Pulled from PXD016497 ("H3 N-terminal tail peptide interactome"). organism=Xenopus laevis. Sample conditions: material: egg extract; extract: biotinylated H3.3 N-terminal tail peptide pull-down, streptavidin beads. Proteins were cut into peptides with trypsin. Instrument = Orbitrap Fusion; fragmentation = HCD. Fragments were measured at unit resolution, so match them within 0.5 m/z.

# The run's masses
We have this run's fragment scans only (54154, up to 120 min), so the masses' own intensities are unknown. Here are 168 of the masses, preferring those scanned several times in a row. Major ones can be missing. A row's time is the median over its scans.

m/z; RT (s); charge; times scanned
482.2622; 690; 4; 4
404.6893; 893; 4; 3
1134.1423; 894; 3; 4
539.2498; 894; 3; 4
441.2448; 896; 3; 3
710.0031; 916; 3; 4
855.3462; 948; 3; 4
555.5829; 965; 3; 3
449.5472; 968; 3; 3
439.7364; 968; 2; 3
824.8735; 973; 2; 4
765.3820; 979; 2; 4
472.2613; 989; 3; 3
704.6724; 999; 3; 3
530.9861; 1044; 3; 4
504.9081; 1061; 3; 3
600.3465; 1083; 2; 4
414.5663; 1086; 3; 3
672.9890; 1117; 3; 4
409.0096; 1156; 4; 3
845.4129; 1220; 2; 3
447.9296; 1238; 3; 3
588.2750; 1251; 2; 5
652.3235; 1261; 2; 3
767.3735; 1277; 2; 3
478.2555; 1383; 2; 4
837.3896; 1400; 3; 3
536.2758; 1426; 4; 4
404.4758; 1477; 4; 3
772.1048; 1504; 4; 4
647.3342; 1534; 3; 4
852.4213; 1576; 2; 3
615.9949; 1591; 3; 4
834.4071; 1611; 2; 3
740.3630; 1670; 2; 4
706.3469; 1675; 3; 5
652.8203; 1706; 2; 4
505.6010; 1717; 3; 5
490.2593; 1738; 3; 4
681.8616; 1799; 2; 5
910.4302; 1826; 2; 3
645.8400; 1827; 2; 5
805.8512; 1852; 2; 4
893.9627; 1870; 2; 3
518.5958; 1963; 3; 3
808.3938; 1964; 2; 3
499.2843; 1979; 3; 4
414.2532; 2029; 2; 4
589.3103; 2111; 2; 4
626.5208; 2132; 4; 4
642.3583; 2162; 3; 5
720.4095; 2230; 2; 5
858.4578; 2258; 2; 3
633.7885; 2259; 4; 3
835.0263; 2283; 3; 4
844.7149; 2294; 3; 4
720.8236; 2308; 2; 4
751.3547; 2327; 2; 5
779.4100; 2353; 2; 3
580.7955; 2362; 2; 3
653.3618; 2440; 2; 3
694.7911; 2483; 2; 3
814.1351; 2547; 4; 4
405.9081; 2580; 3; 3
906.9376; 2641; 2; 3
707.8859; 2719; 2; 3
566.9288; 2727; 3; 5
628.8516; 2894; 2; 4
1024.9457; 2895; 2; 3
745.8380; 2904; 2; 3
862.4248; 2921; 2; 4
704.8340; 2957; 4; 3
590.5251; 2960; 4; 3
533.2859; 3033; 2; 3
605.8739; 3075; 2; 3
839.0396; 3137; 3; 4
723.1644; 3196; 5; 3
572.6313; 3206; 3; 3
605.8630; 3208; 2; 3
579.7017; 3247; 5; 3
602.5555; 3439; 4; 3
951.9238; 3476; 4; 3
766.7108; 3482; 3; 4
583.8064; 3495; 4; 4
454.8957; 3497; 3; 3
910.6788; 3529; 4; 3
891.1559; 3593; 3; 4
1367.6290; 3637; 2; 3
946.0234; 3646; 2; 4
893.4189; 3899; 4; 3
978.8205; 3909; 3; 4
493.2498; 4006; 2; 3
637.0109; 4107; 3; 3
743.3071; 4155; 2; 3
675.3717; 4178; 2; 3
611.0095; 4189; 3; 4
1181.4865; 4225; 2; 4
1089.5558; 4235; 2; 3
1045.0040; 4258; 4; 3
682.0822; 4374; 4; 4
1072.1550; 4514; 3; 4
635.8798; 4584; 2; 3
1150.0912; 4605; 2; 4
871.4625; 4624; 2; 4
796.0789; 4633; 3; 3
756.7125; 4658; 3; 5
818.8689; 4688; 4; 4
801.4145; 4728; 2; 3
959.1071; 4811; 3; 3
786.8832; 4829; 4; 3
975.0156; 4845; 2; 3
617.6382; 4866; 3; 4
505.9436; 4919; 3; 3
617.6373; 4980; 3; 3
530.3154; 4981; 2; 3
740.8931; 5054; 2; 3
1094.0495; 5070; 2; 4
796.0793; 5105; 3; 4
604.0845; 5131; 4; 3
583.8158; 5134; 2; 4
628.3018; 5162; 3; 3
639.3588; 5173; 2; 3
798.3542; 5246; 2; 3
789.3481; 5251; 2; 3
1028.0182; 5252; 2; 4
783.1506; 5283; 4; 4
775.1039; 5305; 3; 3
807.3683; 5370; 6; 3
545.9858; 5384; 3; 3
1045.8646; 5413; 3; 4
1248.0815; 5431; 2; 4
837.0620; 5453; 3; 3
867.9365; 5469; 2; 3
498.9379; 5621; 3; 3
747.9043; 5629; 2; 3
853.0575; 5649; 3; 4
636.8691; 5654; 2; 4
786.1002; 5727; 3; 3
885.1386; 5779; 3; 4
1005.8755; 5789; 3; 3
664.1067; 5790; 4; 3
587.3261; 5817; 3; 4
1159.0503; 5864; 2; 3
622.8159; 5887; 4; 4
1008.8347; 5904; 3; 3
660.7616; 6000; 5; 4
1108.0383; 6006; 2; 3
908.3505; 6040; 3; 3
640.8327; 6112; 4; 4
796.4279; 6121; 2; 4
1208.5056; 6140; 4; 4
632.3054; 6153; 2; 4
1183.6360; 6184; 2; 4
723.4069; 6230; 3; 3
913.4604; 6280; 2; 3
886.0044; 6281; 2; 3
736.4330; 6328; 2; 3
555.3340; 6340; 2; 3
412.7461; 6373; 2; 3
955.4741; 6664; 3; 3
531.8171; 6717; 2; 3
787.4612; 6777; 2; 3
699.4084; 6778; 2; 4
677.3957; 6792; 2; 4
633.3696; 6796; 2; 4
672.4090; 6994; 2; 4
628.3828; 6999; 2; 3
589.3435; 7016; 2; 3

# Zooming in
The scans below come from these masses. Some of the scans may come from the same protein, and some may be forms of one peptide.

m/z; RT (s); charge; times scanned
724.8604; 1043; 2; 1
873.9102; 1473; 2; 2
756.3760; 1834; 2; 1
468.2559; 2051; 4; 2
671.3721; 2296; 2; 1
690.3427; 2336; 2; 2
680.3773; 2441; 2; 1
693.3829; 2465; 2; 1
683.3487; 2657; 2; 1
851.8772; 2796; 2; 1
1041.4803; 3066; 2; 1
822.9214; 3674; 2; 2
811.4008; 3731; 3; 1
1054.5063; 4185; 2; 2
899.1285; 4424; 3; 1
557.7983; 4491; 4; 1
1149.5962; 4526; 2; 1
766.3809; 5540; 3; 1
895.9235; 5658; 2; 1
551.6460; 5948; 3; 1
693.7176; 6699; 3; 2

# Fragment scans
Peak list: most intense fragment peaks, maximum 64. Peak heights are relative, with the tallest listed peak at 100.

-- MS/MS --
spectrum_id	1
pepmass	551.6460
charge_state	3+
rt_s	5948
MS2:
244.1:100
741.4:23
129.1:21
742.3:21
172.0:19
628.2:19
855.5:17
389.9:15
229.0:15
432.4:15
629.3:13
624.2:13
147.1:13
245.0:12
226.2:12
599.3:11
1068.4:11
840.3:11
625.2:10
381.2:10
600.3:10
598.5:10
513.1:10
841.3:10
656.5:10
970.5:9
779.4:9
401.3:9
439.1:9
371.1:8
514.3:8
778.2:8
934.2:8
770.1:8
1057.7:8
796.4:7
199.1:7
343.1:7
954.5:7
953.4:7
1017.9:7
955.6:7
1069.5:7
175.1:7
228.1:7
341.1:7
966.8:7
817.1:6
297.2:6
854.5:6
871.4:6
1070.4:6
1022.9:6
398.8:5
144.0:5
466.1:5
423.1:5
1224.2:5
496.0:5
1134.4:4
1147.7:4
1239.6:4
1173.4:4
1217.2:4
Peaks accounted for: [(147.1, "y(1)"), (244.1, "y(2)"), (600.3, "y(5)"), (970.5, "y(8)"), (599.3, "y(10) 2+"), (656.5, "y(11) 2+"), (741.4, "y(13) 2+"), (770.1, "y(14) 2+"), (172.0, "b(2)"), (229.0, "b(3)"), (129.1, "y(1)-H2O"), (226.2, "y(2)-H2O"), (341.1, "y(3)-H2O"), (439.1, "b(5)-H2O"), (144.0, "a(2)")]
Possible peptides:
1. NGGLDLIEQLIKDPK (0.99)
Source protein: histidine--tRNA ligase (hars2.L, A0A1L8GX00)

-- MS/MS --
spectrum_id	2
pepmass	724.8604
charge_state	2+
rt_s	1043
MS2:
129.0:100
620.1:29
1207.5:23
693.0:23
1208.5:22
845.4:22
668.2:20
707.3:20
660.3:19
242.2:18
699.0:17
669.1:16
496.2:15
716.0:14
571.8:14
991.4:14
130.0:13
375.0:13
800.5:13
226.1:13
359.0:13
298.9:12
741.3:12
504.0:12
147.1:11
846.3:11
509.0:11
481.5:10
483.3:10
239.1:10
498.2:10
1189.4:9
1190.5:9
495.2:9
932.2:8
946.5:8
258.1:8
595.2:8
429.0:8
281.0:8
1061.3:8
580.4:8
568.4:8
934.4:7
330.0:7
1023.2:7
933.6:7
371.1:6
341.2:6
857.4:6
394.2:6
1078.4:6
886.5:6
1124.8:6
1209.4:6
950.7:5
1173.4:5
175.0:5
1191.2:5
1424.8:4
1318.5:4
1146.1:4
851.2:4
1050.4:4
Peaks accounted for: nothing assigned
Possible peptides: unknown

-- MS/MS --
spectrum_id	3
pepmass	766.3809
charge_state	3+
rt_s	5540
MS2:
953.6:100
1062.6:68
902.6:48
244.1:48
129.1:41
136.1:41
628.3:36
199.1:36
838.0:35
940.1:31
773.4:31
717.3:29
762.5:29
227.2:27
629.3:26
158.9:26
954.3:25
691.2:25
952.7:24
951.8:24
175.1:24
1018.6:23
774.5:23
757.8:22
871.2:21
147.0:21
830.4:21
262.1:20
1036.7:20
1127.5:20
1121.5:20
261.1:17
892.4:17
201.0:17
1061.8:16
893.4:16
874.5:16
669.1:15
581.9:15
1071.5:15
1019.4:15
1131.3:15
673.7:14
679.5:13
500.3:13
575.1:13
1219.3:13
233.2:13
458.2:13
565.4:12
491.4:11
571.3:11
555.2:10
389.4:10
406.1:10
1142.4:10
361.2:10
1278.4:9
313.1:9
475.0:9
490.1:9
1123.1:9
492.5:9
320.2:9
Peaks accounted for: [(571.3, "y(5)"), (628.3, "y(6)"), (1127.5, "y(11)"), (773.4, "y(14) 2+"), (838.0, "y(15) 2+"), (902.6, "y(16) 2+"), (1018.6, "y(18) 2+"), (679.5, "y(18) 3+"), (262.1, "b(3)"), (1071.5, "b(9)"), (244.1, "b(3)-H2O"), (147.0, "a(2)"), (175.1, "y(1) or b(2)"), (136.1, "Imm-Y")]
Possible peptides:
1. SSSMTEEYRVPDGMVGLIIGR (0.99)
Source protein: KH-type splicing regulatory protein S homeolog isoform X1 (khsrp.S, A0A8J0U2Y3)

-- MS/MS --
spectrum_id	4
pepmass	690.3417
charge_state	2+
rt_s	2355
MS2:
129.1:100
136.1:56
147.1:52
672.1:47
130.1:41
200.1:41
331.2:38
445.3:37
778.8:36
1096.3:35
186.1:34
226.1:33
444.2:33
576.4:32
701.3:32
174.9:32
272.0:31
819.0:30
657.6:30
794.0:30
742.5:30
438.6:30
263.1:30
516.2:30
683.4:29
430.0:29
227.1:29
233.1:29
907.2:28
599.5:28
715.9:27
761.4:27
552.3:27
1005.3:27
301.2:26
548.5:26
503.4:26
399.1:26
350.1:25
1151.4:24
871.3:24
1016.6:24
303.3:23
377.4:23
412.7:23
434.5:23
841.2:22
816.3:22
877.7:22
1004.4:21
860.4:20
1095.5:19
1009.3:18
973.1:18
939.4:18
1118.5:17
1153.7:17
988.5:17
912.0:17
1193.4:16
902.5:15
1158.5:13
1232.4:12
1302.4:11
Peaks accounted for: nothing assigned
Possible peptides: no confident match

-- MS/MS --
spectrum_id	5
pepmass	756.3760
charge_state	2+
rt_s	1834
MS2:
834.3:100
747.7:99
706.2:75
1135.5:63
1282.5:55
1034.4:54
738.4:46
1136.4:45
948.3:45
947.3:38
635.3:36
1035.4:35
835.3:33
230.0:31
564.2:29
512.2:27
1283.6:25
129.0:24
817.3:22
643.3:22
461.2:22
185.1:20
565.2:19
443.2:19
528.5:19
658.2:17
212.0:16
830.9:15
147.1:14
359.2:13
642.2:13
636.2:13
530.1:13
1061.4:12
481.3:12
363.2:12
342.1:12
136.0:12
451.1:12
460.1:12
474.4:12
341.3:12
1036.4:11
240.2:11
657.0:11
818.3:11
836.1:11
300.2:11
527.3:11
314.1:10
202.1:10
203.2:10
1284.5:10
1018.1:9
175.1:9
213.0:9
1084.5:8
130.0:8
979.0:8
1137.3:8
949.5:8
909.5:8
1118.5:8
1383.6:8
Peaks accounted for: [(175.1, "y(1)"), (363.2, "y(3)"), (564.2, "y(5)"), (635.3, "y(6)"), (706.2, "y(7)"), (834.3, "y(8)"), (947.3, "y(9)"), (474.4, "y(9) 2+"), (1034.4, "y(10)"), (1135.5, "y(11)"), (1282.5, "y(12)"), (1383.6, "y(13)"), (230.0, "b(2)"), (948.3, "b(9)"), (1118.5, "y(11)-NH3"), (212.0, "b(2)-H2O"), (359.2, "b(3)-H2O"), (461.2, "b(4)-NH3"), (202.1, "a(2)"), (460.1, "b(4)-H2O or y(4)-NH3"), (747.7, "prec-H2O 2+"), (636.2, "y(6) isotope"), (835.3, "y(8) isotope"), (949.5, "b(9) isotope"), (1136.4, "y(11) isotope"), (1283.6, "y(12) isotope")]
Possible peptides:
1. QTFTSIQAASNTSR (0.99)
Source protein: MGC78924 protein (polr3e.L, Q6IP64)

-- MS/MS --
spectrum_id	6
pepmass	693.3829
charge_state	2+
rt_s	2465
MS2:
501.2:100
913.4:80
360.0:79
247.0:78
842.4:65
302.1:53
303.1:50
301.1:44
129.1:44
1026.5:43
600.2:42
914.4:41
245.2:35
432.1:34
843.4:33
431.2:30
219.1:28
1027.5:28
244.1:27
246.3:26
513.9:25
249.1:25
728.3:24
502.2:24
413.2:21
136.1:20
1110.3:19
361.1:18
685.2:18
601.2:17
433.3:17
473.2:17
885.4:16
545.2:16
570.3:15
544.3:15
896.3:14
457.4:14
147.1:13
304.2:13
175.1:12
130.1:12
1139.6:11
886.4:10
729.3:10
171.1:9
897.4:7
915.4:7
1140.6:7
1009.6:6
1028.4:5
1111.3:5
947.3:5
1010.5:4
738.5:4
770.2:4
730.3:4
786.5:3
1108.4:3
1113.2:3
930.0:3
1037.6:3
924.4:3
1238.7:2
Peaks accounted for: [(175.1, "y(1)"), (501.2, "y(5)"), (600.2, "y(6)"), (301.1, "y(6) 2+"), (728.3, "y(7)"), (842.4, "y(8)"), (913.4, "y(9)"), (457.4, "y(9) 2+"), (1026.5, "y(10)"), (513.9, "y(10) 2+"), (1139.6, "y(11)"), (570.3, "y(11) 2+"), (247.0, "b(2)"), (360.0, "b(3)"), (473.2, "b(4)"), (544.3, "b(5)"), (786.5, "b(7)"), (885.4, "b(8)"), (896.3, "y(9)-NH3"), (1009.6, "y(10)-NH3"), (219.1, "a(2)"), (361.1, "b(3) isotope"), (502.2, "y(5) isotope"), (601.2, "y(6) isotope"), (729.3, "y(7) isotope"), (843.4, "y(8) isotope"), (886.4, "b(8) isotope"), (897.4, "y(9)-NH3 isotope"), (914.4, "y(9) isotope"), (1010.5, "y(10)-NH3 isotope"), (1027.5, "y(10) isotope")]
Possible peptides:
1. DMLLANKVPASAR (0.99)
Source protein: 60S acidic ribosomal protein P0 (rplp0.L, A0A974E0X9)

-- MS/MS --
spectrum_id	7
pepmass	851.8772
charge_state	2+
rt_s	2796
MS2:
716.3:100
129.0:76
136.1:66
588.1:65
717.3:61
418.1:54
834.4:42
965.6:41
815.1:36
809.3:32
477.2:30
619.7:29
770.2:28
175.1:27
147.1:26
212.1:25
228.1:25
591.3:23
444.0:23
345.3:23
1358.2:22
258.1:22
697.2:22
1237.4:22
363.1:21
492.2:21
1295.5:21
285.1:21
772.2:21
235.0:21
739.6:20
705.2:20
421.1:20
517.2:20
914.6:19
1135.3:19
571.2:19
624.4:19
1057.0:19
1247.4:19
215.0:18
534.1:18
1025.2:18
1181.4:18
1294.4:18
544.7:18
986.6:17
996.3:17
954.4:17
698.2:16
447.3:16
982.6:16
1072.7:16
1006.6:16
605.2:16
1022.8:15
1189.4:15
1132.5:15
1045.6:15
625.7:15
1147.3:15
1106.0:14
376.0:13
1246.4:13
Peaks accounted for: nothing assigned
Possible peptides: no confident match

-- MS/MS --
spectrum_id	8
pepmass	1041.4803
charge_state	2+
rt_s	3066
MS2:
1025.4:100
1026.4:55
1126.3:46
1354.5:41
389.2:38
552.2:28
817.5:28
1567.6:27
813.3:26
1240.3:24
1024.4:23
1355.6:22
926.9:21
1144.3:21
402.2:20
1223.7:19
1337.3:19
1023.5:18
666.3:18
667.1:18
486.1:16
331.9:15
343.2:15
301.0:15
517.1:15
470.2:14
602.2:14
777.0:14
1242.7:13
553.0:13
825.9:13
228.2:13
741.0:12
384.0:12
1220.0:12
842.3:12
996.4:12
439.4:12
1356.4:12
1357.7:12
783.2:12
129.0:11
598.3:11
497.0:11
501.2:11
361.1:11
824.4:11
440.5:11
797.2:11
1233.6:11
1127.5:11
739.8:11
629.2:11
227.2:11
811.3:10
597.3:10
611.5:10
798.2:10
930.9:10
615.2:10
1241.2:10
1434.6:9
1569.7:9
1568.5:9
Peaks accounted for: [(331.9, "y(3)"), (389.2, "y(4)"), (552.2, "y(5)"), (666.3, "y(6)"), (813.3, "y(7)"), (1025.4, "y(9)"), (1126.3, "y(10)"), (1240.3, "y(11)"), (1354.5, "y(12)"), (1567.6, "y(15)"), (228.2, "b(3)"), (343.2, "b(4)"), (629.2, "b(8)"), (842.3, "b(10)"), (129.0, "y(1)-H2O"), (497.0, "b(6)-H2O"), (824.4, "b(10)-H2O"), (553.0, "y(5) isotope"), (1026.4, "y(9) isotope"), (1127.5, "y(10) isotope"), (1241.2, "y(11) isotope"), (1355.6, "y(12) isotope"), (1568.5, "y(15) isotope")]
Possible peptides:
1. IGGDATGGVNNTPDFNYGGQK (0.99)
Source protein: a variant or close relative of KH-type splicing regulatory protein S homeolog isoform X1 (khsrp.S, A0A8J0U2Y3)

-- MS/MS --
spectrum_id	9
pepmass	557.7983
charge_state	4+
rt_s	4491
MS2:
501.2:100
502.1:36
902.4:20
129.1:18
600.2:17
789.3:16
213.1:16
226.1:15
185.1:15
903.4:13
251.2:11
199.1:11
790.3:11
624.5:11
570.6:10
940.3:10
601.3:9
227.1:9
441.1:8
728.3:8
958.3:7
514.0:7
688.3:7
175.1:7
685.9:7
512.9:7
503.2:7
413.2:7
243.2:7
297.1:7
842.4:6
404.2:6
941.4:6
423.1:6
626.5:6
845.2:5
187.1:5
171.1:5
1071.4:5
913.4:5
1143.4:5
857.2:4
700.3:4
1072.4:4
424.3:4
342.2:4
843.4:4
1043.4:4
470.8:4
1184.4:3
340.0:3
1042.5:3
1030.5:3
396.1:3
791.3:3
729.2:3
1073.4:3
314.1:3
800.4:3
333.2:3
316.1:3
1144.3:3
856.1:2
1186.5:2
Relative to scan 6, the neutral mass is about 842.41 Da heavier. Shared peaks include scan 6's y(1), y(5), y(6), y(7) and y(8).
Peaks accounted for: [(175.1, "y(1)"), (333.2, "y(3)"), (404.2, "y(4)"), (501.2, "y(5)"), (251.2, "y(5) 2+"), (600.2, "y(6)"), (728.3, "y(7)"), (842.4, "y(8)"), (624.5, "y(17) 3+"), (958.3, "b(8)"), (316.1, "y(3)-NH3"), (340.0, "b(3)-H2O"), (441.1, "b(4)-H2O"), (940.3, "b(8)-H2O"), (1071.4, "b(9)-H2O"), (570.6, "y(11) 2+ or b(15)-H2O 3+"), (502.1, "y(5) isotope"), (729.2, "y(7) isotope"), (941.4, "b(8)-H2O isotope")]
Possible peptides:
1. EDLTEVRDMLLANKVPASAR (0.99)
Source protein: 60S acidic ribosomal protein P0 (rplp0.L, A0A974E0X9)

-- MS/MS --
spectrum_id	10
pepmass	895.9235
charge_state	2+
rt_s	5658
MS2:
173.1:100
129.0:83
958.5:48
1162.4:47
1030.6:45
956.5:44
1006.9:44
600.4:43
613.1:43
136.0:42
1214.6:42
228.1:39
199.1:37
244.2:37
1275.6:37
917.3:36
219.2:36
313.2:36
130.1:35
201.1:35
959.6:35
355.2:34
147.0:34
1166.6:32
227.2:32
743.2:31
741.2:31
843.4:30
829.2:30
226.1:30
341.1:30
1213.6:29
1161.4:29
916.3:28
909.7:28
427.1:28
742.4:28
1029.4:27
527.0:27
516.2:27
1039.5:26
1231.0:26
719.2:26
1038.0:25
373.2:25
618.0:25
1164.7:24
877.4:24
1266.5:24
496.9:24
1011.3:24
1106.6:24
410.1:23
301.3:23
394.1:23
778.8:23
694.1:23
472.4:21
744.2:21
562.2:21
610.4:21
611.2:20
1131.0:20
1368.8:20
Peaks accounted for: nothing assigned
Possible peptides: unassigned

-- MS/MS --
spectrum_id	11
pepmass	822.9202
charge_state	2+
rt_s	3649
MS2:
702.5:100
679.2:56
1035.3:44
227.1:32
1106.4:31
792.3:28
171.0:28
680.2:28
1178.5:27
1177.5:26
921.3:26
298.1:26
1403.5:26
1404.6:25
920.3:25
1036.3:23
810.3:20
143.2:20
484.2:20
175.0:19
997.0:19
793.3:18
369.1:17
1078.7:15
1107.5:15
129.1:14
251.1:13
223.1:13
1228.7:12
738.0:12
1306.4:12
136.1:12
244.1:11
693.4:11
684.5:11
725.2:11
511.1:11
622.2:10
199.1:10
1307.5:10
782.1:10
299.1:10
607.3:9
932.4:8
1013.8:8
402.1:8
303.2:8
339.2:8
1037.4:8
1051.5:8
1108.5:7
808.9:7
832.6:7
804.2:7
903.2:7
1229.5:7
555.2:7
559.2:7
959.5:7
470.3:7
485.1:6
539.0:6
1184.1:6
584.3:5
Peaks accounted for: [(175.0, "y(1)"), (303.2, "y(2)"), (402.1, "y(3)"), (622.2, "y(5)"), (679.2, "y(6)"), (792.3, "y(7)"), (920.3, "y(8)"), (1035.3, "y(9)"), (1106.4, "y(10)"), (1177.5, "y(11)"), (1306.4, "y(12)"), (1403.5, "y(13)"), (702.5, "y(13) 2+"), (738.0, "y(14) 2+"), (171.0, "b(2)"), (339.2, "b(4)"), (725.2, "b(8)"), (693.4, "y(13)-H2O 2+"), (511.1, "a(6)"), (136.1, "Imm-Y"), (680.2, "y(6) isotope"), (793.3, "y(7) isotope"), (1036.3, "y(9) isotope"), (1107.5, "y(10) isotope"), (1307.5, "y(12) isotope"), (1404.6, "y(13) isotope")]
Possible peptides:
1. GLAPEAADQIGGYVQR (0.99)
Source protein: histidine--tRNA ligase (hars2.L, A0A1L8GX00)

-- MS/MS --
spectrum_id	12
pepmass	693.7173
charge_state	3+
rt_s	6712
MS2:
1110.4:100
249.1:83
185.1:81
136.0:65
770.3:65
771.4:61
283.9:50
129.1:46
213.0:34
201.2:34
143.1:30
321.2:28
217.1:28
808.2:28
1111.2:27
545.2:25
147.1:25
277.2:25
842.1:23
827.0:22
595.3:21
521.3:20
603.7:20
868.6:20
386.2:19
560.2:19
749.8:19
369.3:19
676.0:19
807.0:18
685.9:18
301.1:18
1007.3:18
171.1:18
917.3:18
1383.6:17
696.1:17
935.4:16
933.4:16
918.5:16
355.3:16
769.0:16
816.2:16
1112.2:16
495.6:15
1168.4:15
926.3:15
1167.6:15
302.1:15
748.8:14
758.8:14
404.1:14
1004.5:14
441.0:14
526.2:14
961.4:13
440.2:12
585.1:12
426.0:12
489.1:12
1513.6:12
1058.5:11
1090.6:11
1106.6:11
Peaks accounted for: [(147.1, "y(1)"), (489.1, "y(4)"), (560.2, "y(5)"), (770.3, "y(7)"), (1004.5, "y(9)"), (1167.6, "y(10)"), (1383.6, "y(12)"), (842.1, "y(15) 2+"), (213.0, "b(2)"), (283.9, "b(3)"), (696.1, "b(7)"), (129.1, "y(1)-H2O"), (185.1, "a(2)"), (440.2, "a(5)"), (917.3, "y(8) or b(17) 2+"), (136.0, "Imm-Y")]
Possible peptides:
1. VLAIAVETDYSFPLADKVK (0.99)
Source protein: 60S acidic ribosomal protein P0 (rplp0.L, A0A974E0X9)

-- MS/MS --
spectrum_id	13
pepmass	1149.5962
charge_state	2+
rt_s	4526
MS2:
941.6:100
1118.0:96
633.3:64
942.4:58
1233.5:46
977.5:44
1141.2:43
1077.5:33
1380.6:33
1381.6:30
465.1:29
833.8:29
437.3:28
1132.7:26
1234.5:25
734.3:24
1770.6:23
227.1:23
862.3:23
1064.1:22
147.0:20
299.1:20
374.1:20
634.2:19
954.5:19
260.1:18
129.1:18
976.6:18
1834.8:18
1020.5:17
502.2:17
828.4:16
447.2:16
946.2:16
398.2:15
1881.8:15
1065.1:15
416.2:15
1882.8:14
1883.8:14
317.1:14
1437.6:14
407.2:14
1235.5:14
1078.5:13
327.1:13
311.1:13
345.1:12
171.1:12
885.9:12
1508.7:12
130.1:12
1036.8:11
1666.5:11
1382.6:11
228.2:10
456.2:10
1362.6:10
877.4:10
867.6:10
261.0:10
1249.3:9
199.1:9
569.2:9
Peaks accounted for: nothing assigned
Possible peptides: none found

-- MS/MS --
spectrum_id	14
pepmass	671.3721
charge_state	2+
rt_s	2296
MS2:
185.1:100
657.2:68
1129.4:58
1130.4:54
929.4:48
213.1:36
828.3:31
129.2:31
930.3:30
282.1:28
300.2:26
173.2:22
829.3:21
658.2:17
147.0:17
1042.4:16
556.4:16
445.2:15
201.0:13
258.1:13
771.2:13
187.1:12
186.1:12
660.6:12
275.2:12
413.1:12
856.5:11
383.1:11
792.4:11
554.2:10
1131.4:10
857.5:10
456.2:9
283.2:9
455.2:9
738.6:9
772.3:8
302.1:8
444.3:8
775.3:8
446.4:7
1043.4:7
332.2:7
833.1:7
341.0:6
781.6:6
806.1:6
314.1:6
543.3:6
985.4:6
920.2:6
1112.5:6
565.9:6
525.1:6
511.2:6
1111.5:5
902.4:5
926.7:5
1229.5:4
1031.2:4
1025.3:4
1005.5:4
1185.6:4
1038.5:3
Peaks accounted for: [(147.0, "y(1)"), (275.2, "y(2)"), (445.2, "y(4)"), (657.2, "y(6)"), (771.2, "y(7)"), (828.3, "y(8)"), (929.4, "y(9)"), (1042.4, "y(10)"), (1129.4, "y(11)"), (213.1, "b(2)"), (300.2, "b(3)"), (413.1, "b(4)"), (258.1, "y(2)-NH3"), (456.2, "y(9)-H2O 2+"), (1111.5, "y(11)-H2O"), (1112.5, "y(11)-NH3"), (556.4, "y(11)-H2O 2+"), (282.1, "b(3)-H2O"), (185.1, "a(2)"), (658.2, "y(6) isotope"), (829.3, "y(8) isotope"), (930.3, "y(9) isotope"), (1043.4, "y(10) isotope")]
Possible peptides:
1. IVSLTGNPDAVQK (0.99)
Source protein: KH-type splicing regulatory protein S homeolog isoform X1 (khsrp.S, A0A8J0U2Y3)

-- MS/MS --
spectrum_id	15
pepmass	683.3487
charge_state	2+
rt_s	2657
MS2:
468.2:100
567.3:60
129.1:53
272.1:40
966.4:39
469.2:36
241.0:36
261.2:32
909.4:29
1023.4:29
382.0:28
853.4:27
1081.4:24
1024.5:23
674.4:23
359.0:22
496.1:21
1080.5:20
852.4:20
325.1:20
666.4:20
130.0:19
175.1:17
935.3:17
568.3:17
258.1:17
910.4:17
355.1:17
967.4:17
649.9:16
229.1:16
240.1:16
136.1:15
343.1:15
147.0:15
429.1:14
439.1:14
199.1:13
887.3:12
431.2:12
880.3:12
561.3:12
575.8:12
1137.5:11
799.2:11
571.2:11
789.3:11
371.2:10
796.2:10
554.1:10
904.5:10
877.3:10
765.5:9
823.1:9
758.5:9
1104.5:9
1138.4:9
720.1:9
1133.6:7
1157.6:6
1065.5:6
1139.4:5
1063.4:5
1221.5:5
Peaks accounted for: [(175.1, "y(1)"), (272.1, "y(2)"), (371.2, "y(3)"), (468.2, "y(4)"), (567.3, "y(5)"), (852.4, "y(8)"), (909.4, "y(9)"), (966.4, "y(10)"), (1023.4, "y(11)"), (1080.5, "y(12)"), (1137.5, "y(13)"), (229.1, "b(4)"), (343.1, "b(6)"), (571.2, "b(10)"), (799.2, "b(12)"), (1063.4, "y(12)-NH3"), (325.1, "b(6)-H2O"), (382.0, "b(7)-H2O"), (439.1, "b(8)-H2O"), (496.1, "b(9)-H2O"), (880.3, "b(13)-H2O"), (429.1, "a(8)"), (674.4, "prec-H2O 2+"), (469.2, "y(4) isotope"), (568.3, "y(5) isotope"), (910.4, "y(9) isotope"), (967.4, "y(10) isotope"), (1024.5, "y(11) isotope"), (1138.4, "y(13) isotope")]
Possible peptides:
1. GGGGGGGGGGIDVPVPR (0.99)
Source protein: KH-type splicing regulatory protein S homeolog isoform X1 (khsrp.S, A0A8J0U2Y3)

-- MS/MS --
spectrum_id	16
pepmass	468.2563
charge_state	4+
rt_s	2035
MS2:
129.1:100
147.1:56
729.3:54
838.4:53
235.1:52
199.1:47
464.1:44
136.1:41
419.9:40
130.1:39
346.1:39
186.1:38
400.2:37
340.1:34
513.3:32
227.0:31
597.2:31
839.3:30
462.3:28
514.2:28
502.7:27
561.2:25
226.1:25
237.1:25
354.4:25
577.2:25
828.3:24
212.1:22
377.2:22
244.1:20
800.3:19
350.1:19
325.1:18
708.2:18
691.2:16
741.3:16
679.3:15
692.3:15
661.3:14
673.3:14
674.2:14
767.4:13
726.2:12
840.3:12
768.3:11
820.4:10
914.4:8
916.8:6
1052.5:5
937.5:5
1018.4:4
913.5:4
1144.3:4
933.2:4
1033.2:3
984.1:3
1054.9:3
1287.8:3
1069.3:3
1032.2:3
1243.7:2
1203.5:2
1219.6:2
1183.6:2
Peaks accounted for: [(147.1, "y(1)"), (377.2, "y(3)"), (741.3, "y(6)"), (838.4, "y(7)"), (419.9, "y(7) 2+"), (937.5, "y(8)"), (235.1, "b(2)"), (691.2, "b(6)"), (933.2, "b(8)"), (1243.7, "b(11)"), (679.3, "b(12) 2+"), (129.1, "y(1)-H2O"), (820.4, "y(7)-H2O"), (673.3, "b(6)-H2O"), (346.1, "b(6) 2+ or b(3)-H2O"), (464.1, "prec-H2O 4+"), (839.3, "y(7) isotope")]
Possible peptides:
1. HPELVDKNVPNLHVMK (0.99)
Source protein: a variant or close relative of Small ribosomal subunit protein eS10 (rps10, Q07254)

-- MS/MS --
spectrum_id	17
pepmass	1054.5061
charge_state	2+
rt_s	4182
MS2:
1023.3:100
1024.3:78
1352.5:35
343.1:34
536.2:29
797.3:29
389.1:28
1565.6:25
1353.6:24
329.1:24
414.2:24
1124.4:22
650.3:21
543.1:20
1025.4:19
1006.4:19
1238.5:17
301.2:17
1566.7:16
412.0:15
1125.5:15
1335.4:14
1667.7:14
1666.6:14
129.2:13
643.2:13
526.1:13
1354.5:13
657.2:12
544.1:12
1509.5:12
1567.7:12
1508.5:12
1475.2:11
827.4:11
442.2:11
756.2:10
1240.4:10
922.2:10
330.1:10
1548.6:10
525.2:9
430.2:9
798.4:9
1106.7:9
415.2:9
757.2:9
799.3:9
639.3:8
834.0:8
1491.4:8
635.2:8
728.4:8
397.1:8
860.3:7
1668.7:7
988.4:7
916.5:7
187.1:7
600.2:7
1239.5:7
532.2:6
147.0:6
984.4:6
Peaks accounted for: [(147.0, "y(1)"), (389.1, "y(4)"), (536.2, "y(5)"), (650.3, "y(6)"), (797.3, "y(7)"), (1023.3, "y(9)"), (1124.4, "y(10)"), (1238.5, "y(11)"), (1352.5, "y(12)"), (1508.5, "y(14)"), (1565.6, "y(15)"), (1666.6, "y(16)"), (834.0, "y(16) 2+"), (343.1, "b(4)"), (442.2, "b(5)"), (543.1, "b(6)"), (600.2, "b(7)"), (657.2, "b(8)"), (756.2, "b(9)"), (984.4, "b(11)"), (1006.4, "y(9)-NH3"), (1335.4, "y(12)-NH3"), (1548.6, "y(15)-NH3"), (525.2, "b(6)-H2O"), (526.1, "b(6)-NH3"), (639.3, "b(8)-H2O"), (414.2, "a(5)"), (798.4, "y(7) isotope"), (1024.3, "y(9) isotope"), (1125.5, "y(10) isotope"), (1239.5, "y(11) isotope"), (1353.6, "y(12) isotope"), (1509.5, "y(14) isotope"), (1566.7, "y(15) isotope"), (1667.7, "y(16) isotope")]
Possible peptides:
1. IGGDVTGGVNNTPEFNFGGQK (0.99)
Source protein: KH-type splicing regulatory protein S homeolog isoform X1 (khsrp.S, A0A8J0U2Y3)

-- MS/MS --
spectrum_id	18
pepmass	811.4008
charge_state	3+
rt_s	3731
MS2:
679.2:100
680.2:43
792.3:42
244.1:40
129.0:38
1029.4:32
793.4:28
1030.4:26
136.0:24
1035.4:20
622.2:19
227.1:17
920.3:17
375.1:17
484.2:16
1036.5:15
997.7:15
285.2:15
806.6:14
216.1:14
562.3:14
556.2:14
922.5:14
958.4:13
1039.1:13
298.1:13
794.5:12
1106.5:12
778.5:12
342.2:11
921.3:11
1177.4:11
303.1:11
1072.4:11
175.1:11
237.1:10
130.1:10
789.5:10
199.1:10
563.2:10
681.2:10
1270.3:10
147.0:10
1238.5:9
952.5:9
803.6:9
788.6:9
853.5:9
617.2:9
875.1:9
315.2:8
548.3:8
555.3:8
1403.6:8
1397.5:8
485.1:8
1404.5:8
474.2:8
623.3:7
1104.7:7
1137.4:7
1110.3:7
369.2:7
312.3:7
Compared with scan 11, the neutral mass is about 787.35 Da heavier. The peaks in common include that scan's y(5), y(6), y(7), y(8), y(9), y(10), y(11) and y(13). Moved by the same mass: scan 11's b(2) to 958.4 (b(9) here).
Peaks accounted for: [(175.1, "y(1)"), (303.1, "y(2)"), (622.2, "y(5)"), (679.2, "y(6)"), (792.3, "y(7)"), (920.3, "y(8)"), (1035.4, "y(9)"), (1106.5, "y(10)"), (1177.4, "y(11)"), (1403.6, "y(13)"), (244.1, "b(2)"), (375.1, "b(3)"), (474.2, "b(4)"), (958.4, "b(9)"), (1397.5, "b(14)"), (1238.5, "b(12)-NH3"), (216.1, "a(2)"), (1029.4, "b(10) or y(20) 2+"), (136.0, "Imm-Y"), (623.3, "y(5) isotope"), (680.2, "y(6) isotope"), (921.3, "y(8) isotope"), (1036.5, "y(9) isotope"), (1404.5, "y(13) isotope")]
Possible peptides:
1. NEMVGEKGLAPEAADQIGGYVQR (0.99)
Source protein: histidine--tRNA ligase (hars2.L, A0A1L8GX00)

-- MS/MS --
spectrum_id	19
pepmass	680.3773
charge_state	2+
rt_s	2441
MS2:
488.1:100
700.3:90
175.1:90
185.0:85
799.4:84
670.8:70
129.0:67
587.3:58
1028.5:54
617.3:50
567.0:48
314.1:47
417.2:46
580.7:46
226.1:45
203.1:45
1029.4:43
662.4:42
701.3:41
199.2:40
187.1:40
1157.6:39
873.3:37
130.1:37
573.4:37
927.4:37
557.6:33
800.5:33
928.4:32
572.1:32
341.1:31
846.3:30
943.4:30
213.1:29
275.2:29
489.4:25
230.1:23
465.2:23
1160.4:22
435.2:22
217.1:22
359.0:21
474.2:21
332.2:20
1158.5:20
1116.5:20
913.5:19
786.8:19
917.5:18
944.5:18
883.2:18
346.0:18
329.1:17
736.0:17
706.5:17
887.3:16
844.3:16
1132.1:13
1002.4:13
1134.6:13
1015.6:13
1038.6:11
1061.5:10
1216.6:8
Peaks accounted for: [(275.2, "y(2)"), (346.0, "y(3)"), (417.2, "y(4)"), (488.1, "y(5)"), (587.3, "y(6)"), (700.3, "y(7)"), (799.4, "y(8)"), (927.4, "y(9)"), (1028.5, "y(10)"), (1157.6, "y(11)"), (203.1, "b(2)"), (332.2, "b(3)"), (943.4, "b(9)"), (129.0, "y(1)-H2O"), (329.1, "y(3)-NH3"), (185.0, "b(2)-H2O"), (314.1, "b(3)-H2O"), (175.1, "a(2)"), (701.3, "y(7) isotope"), (800.5, "y(8) isotope"), (944.5, "b(9) isotope"), (1029.4, "y(10) isotope"), (1158.5, "y(11) isotope")]
Possible peptides:
1. TTETQVLVAAAQK (0.99)
Source protein: histidine--tRNA ligase (hars2.L, A0A1L8GX00)

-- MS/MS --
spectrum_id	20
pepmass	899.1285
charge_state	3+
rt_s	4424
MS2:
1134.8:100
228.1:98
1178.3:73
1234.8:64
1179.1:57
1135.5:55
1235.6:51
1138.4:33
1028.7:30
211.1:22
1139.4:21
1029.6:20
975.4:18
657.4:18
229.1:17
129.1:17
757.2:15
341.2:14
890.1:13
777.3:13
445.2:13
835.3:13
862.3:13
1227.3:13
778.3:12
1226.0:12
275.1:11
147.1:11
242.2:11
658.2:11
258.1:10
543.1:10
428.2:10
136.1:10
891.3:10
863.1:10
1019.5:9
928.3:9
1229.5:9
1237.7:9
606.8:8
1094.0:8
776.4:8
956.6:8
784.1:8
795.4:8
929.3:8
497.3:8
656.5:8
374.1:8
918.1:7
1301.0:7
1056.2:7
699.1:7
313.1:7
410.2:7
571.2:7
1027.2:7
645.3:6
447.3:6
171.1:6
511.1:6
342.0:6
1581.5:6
Compared with scan 14, the neutral mass is about 1353.63 Da heavier. Shared peaks include scan 14's y(1), y(2), y(4) and y(6).
Peaks accounted for: [(147.1, "y(1)"), (275.1, "y(2)"), (374.1, "y(3)"), (445.2, "y(4)"), (657.4, "y(6)"), (862.3, "y(16) 2+"), (928.3, "y(17) 2+"), (956.6, "y(18) 2+"), (1028.7, "y(20) 2+"), (1134.8, "y(22) 2+"), (1178.3, "y(23) 2+"), (1234.8, "y(24) 2+"), (228.1, "b(2)"), (341.2, "b(3)"), (171.1, "b(3) 2+"), (428.2, "b(4)"), (784.1, "b(15) 2+"), (129.1, "y(1)-H2O"), (258.1, "y(2)-NH3"), (211.1, "b(2)-NH3"), (410.2, "b(4)-H2O"), (313.1, "a(3)"), (497.3, "a(5)")]
Possible peptides:
1. VQISPDSGGMPERIVSLTGNPDAVQK (0.99)
Source protein: KH-type splicing regulatory protein S homeolog isoform X1 (khsrp.S, A0A8J0U2Y3)

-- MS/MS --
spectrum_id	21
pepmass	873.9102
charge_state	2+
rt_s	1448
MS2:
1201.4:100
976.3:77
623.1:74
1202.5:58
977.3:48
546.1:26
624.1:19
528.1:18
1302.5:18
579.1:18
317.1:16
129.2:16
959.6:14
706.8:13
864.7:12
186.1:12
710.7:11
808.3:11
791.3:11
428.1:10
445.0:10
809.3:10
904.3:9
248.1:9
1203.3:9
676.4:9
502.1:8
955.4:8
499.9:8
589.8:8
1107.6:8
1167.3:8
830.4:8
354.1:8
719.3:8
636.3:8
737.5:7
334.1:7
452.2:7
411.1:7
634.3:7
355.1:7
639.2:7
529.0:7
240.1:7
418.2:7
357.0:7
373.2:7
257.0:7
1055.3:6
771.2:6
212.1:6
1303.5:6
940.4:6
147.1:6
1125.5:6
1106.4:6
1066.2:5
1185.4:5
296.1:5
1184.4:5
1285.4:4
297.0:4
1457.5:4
Peaks accounted for: [(147.1, "y(1)"), (248.1, "y(2)"), (411.1, "y(3)"), (623.1, "y(5)"), (808.3, "y(7)"), (976.3, "y(9)"), (1201.4, "y(11)"), (1302.5, "y(12)"), (317.1, "b(3)"), (445.0, "b(4)"), (546.1, "b(5)"), (771.2, "b(7)"), (791.3, "y(7)-NH3"), (1184.4, "y(11)-NH3"), (706.8, "y(13)-H2O 2+"), (428.1, "b(4)-NH3"), (528.1, "b(5)-H2O"), (1106.4, "b(11)-H2O"), (864.7, "prec-H2O 2+"), (624.1, "y(5) isotope"), (977.3, "y(9) isotope"), (1202.5, "y(11) isotope"), (1303.5, "y(12) isotope")]
Possible peptides:
1. MGQQTPQPAGQPDYTK (0.99)
Source protein: KH-type splicing regulatory protein S homeolog isoform X1 (khsrp.S, A0A8J0U2Y3)

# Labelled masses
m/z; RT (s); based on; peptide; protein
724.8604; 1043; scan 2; unknown; -
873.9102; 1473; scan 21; MGQQTPQPAGQPDYTK; khsrp.S
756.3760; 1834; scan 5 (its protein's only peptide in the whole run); QTFTSIQAASNTSR; polr3e.L (rests on one peptide)
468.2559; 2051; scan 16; HPELVDKNVPNLHVMK; a variant or close relative of rps10
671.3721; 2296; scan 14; IVSLTGNPDAVQK; khsrp.S
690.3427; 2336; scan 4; unknown; -
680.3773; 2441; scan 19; TTETQVLVAAAQK; hars2.L
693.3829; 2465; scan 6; DMLLANKVPASAR; rplp0.L
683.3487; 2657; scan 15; GGGGGGGGGGIDVPVPR; khsrp.S
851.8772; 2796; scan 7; unknown; -
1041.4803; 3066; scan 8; IGGDATGGVNNTPDFNYGGQK; a variant or close relative of khsrp.S
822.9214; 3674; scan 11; GLAPEAADQIGGYVQR; hars2.L
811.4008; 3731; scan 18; NEMVGEKGLAPEAADQIGGYVQR; hars2.L
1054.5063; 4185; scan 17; IGGDVTGGVNNTPEFNFGGQK; khsrp.S
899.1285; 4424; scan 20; VQISPDSGGMPERIVSLTGNPDAVQK; khsrp.S
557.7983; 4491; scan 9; EDLTEVRDMLLANKVPASAR; rplp0.L
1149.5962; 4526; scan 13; unknown; -
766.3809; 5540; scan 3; SSSMTEEYRVPDGMVGLIIGR; khsrp.S
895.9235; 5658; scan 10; unknown; -
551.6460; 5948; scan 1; NGGLDLIEQLIKDPK; hars2.L
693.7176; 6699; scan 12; VLAIAVETDYSFPLADKVK; rplp0.L

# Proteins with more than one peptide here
- Scans 1, 11, 18 and 19: 4 peptides of histidine--tRNA ligase (hars2.L, A0A1L8GX00). These scans cover residues 270-307 and 431-443 of its 530 residues.
- Scans 3, 8, 14, 15, 17, 20 and 21: 7 peptides of KH-type splicing regulatory protein S homeolog isoform X1 (khsrp.S, A0A8J0U2Y3) or of its close relatives.
- Scans 6, 9 and 12: 3 peptides of 60S acidic ribosomal protein P0 (rplp0.L, A0A974E0X9). These scans cover residues 93-112 and 248-266 of its 314 residues.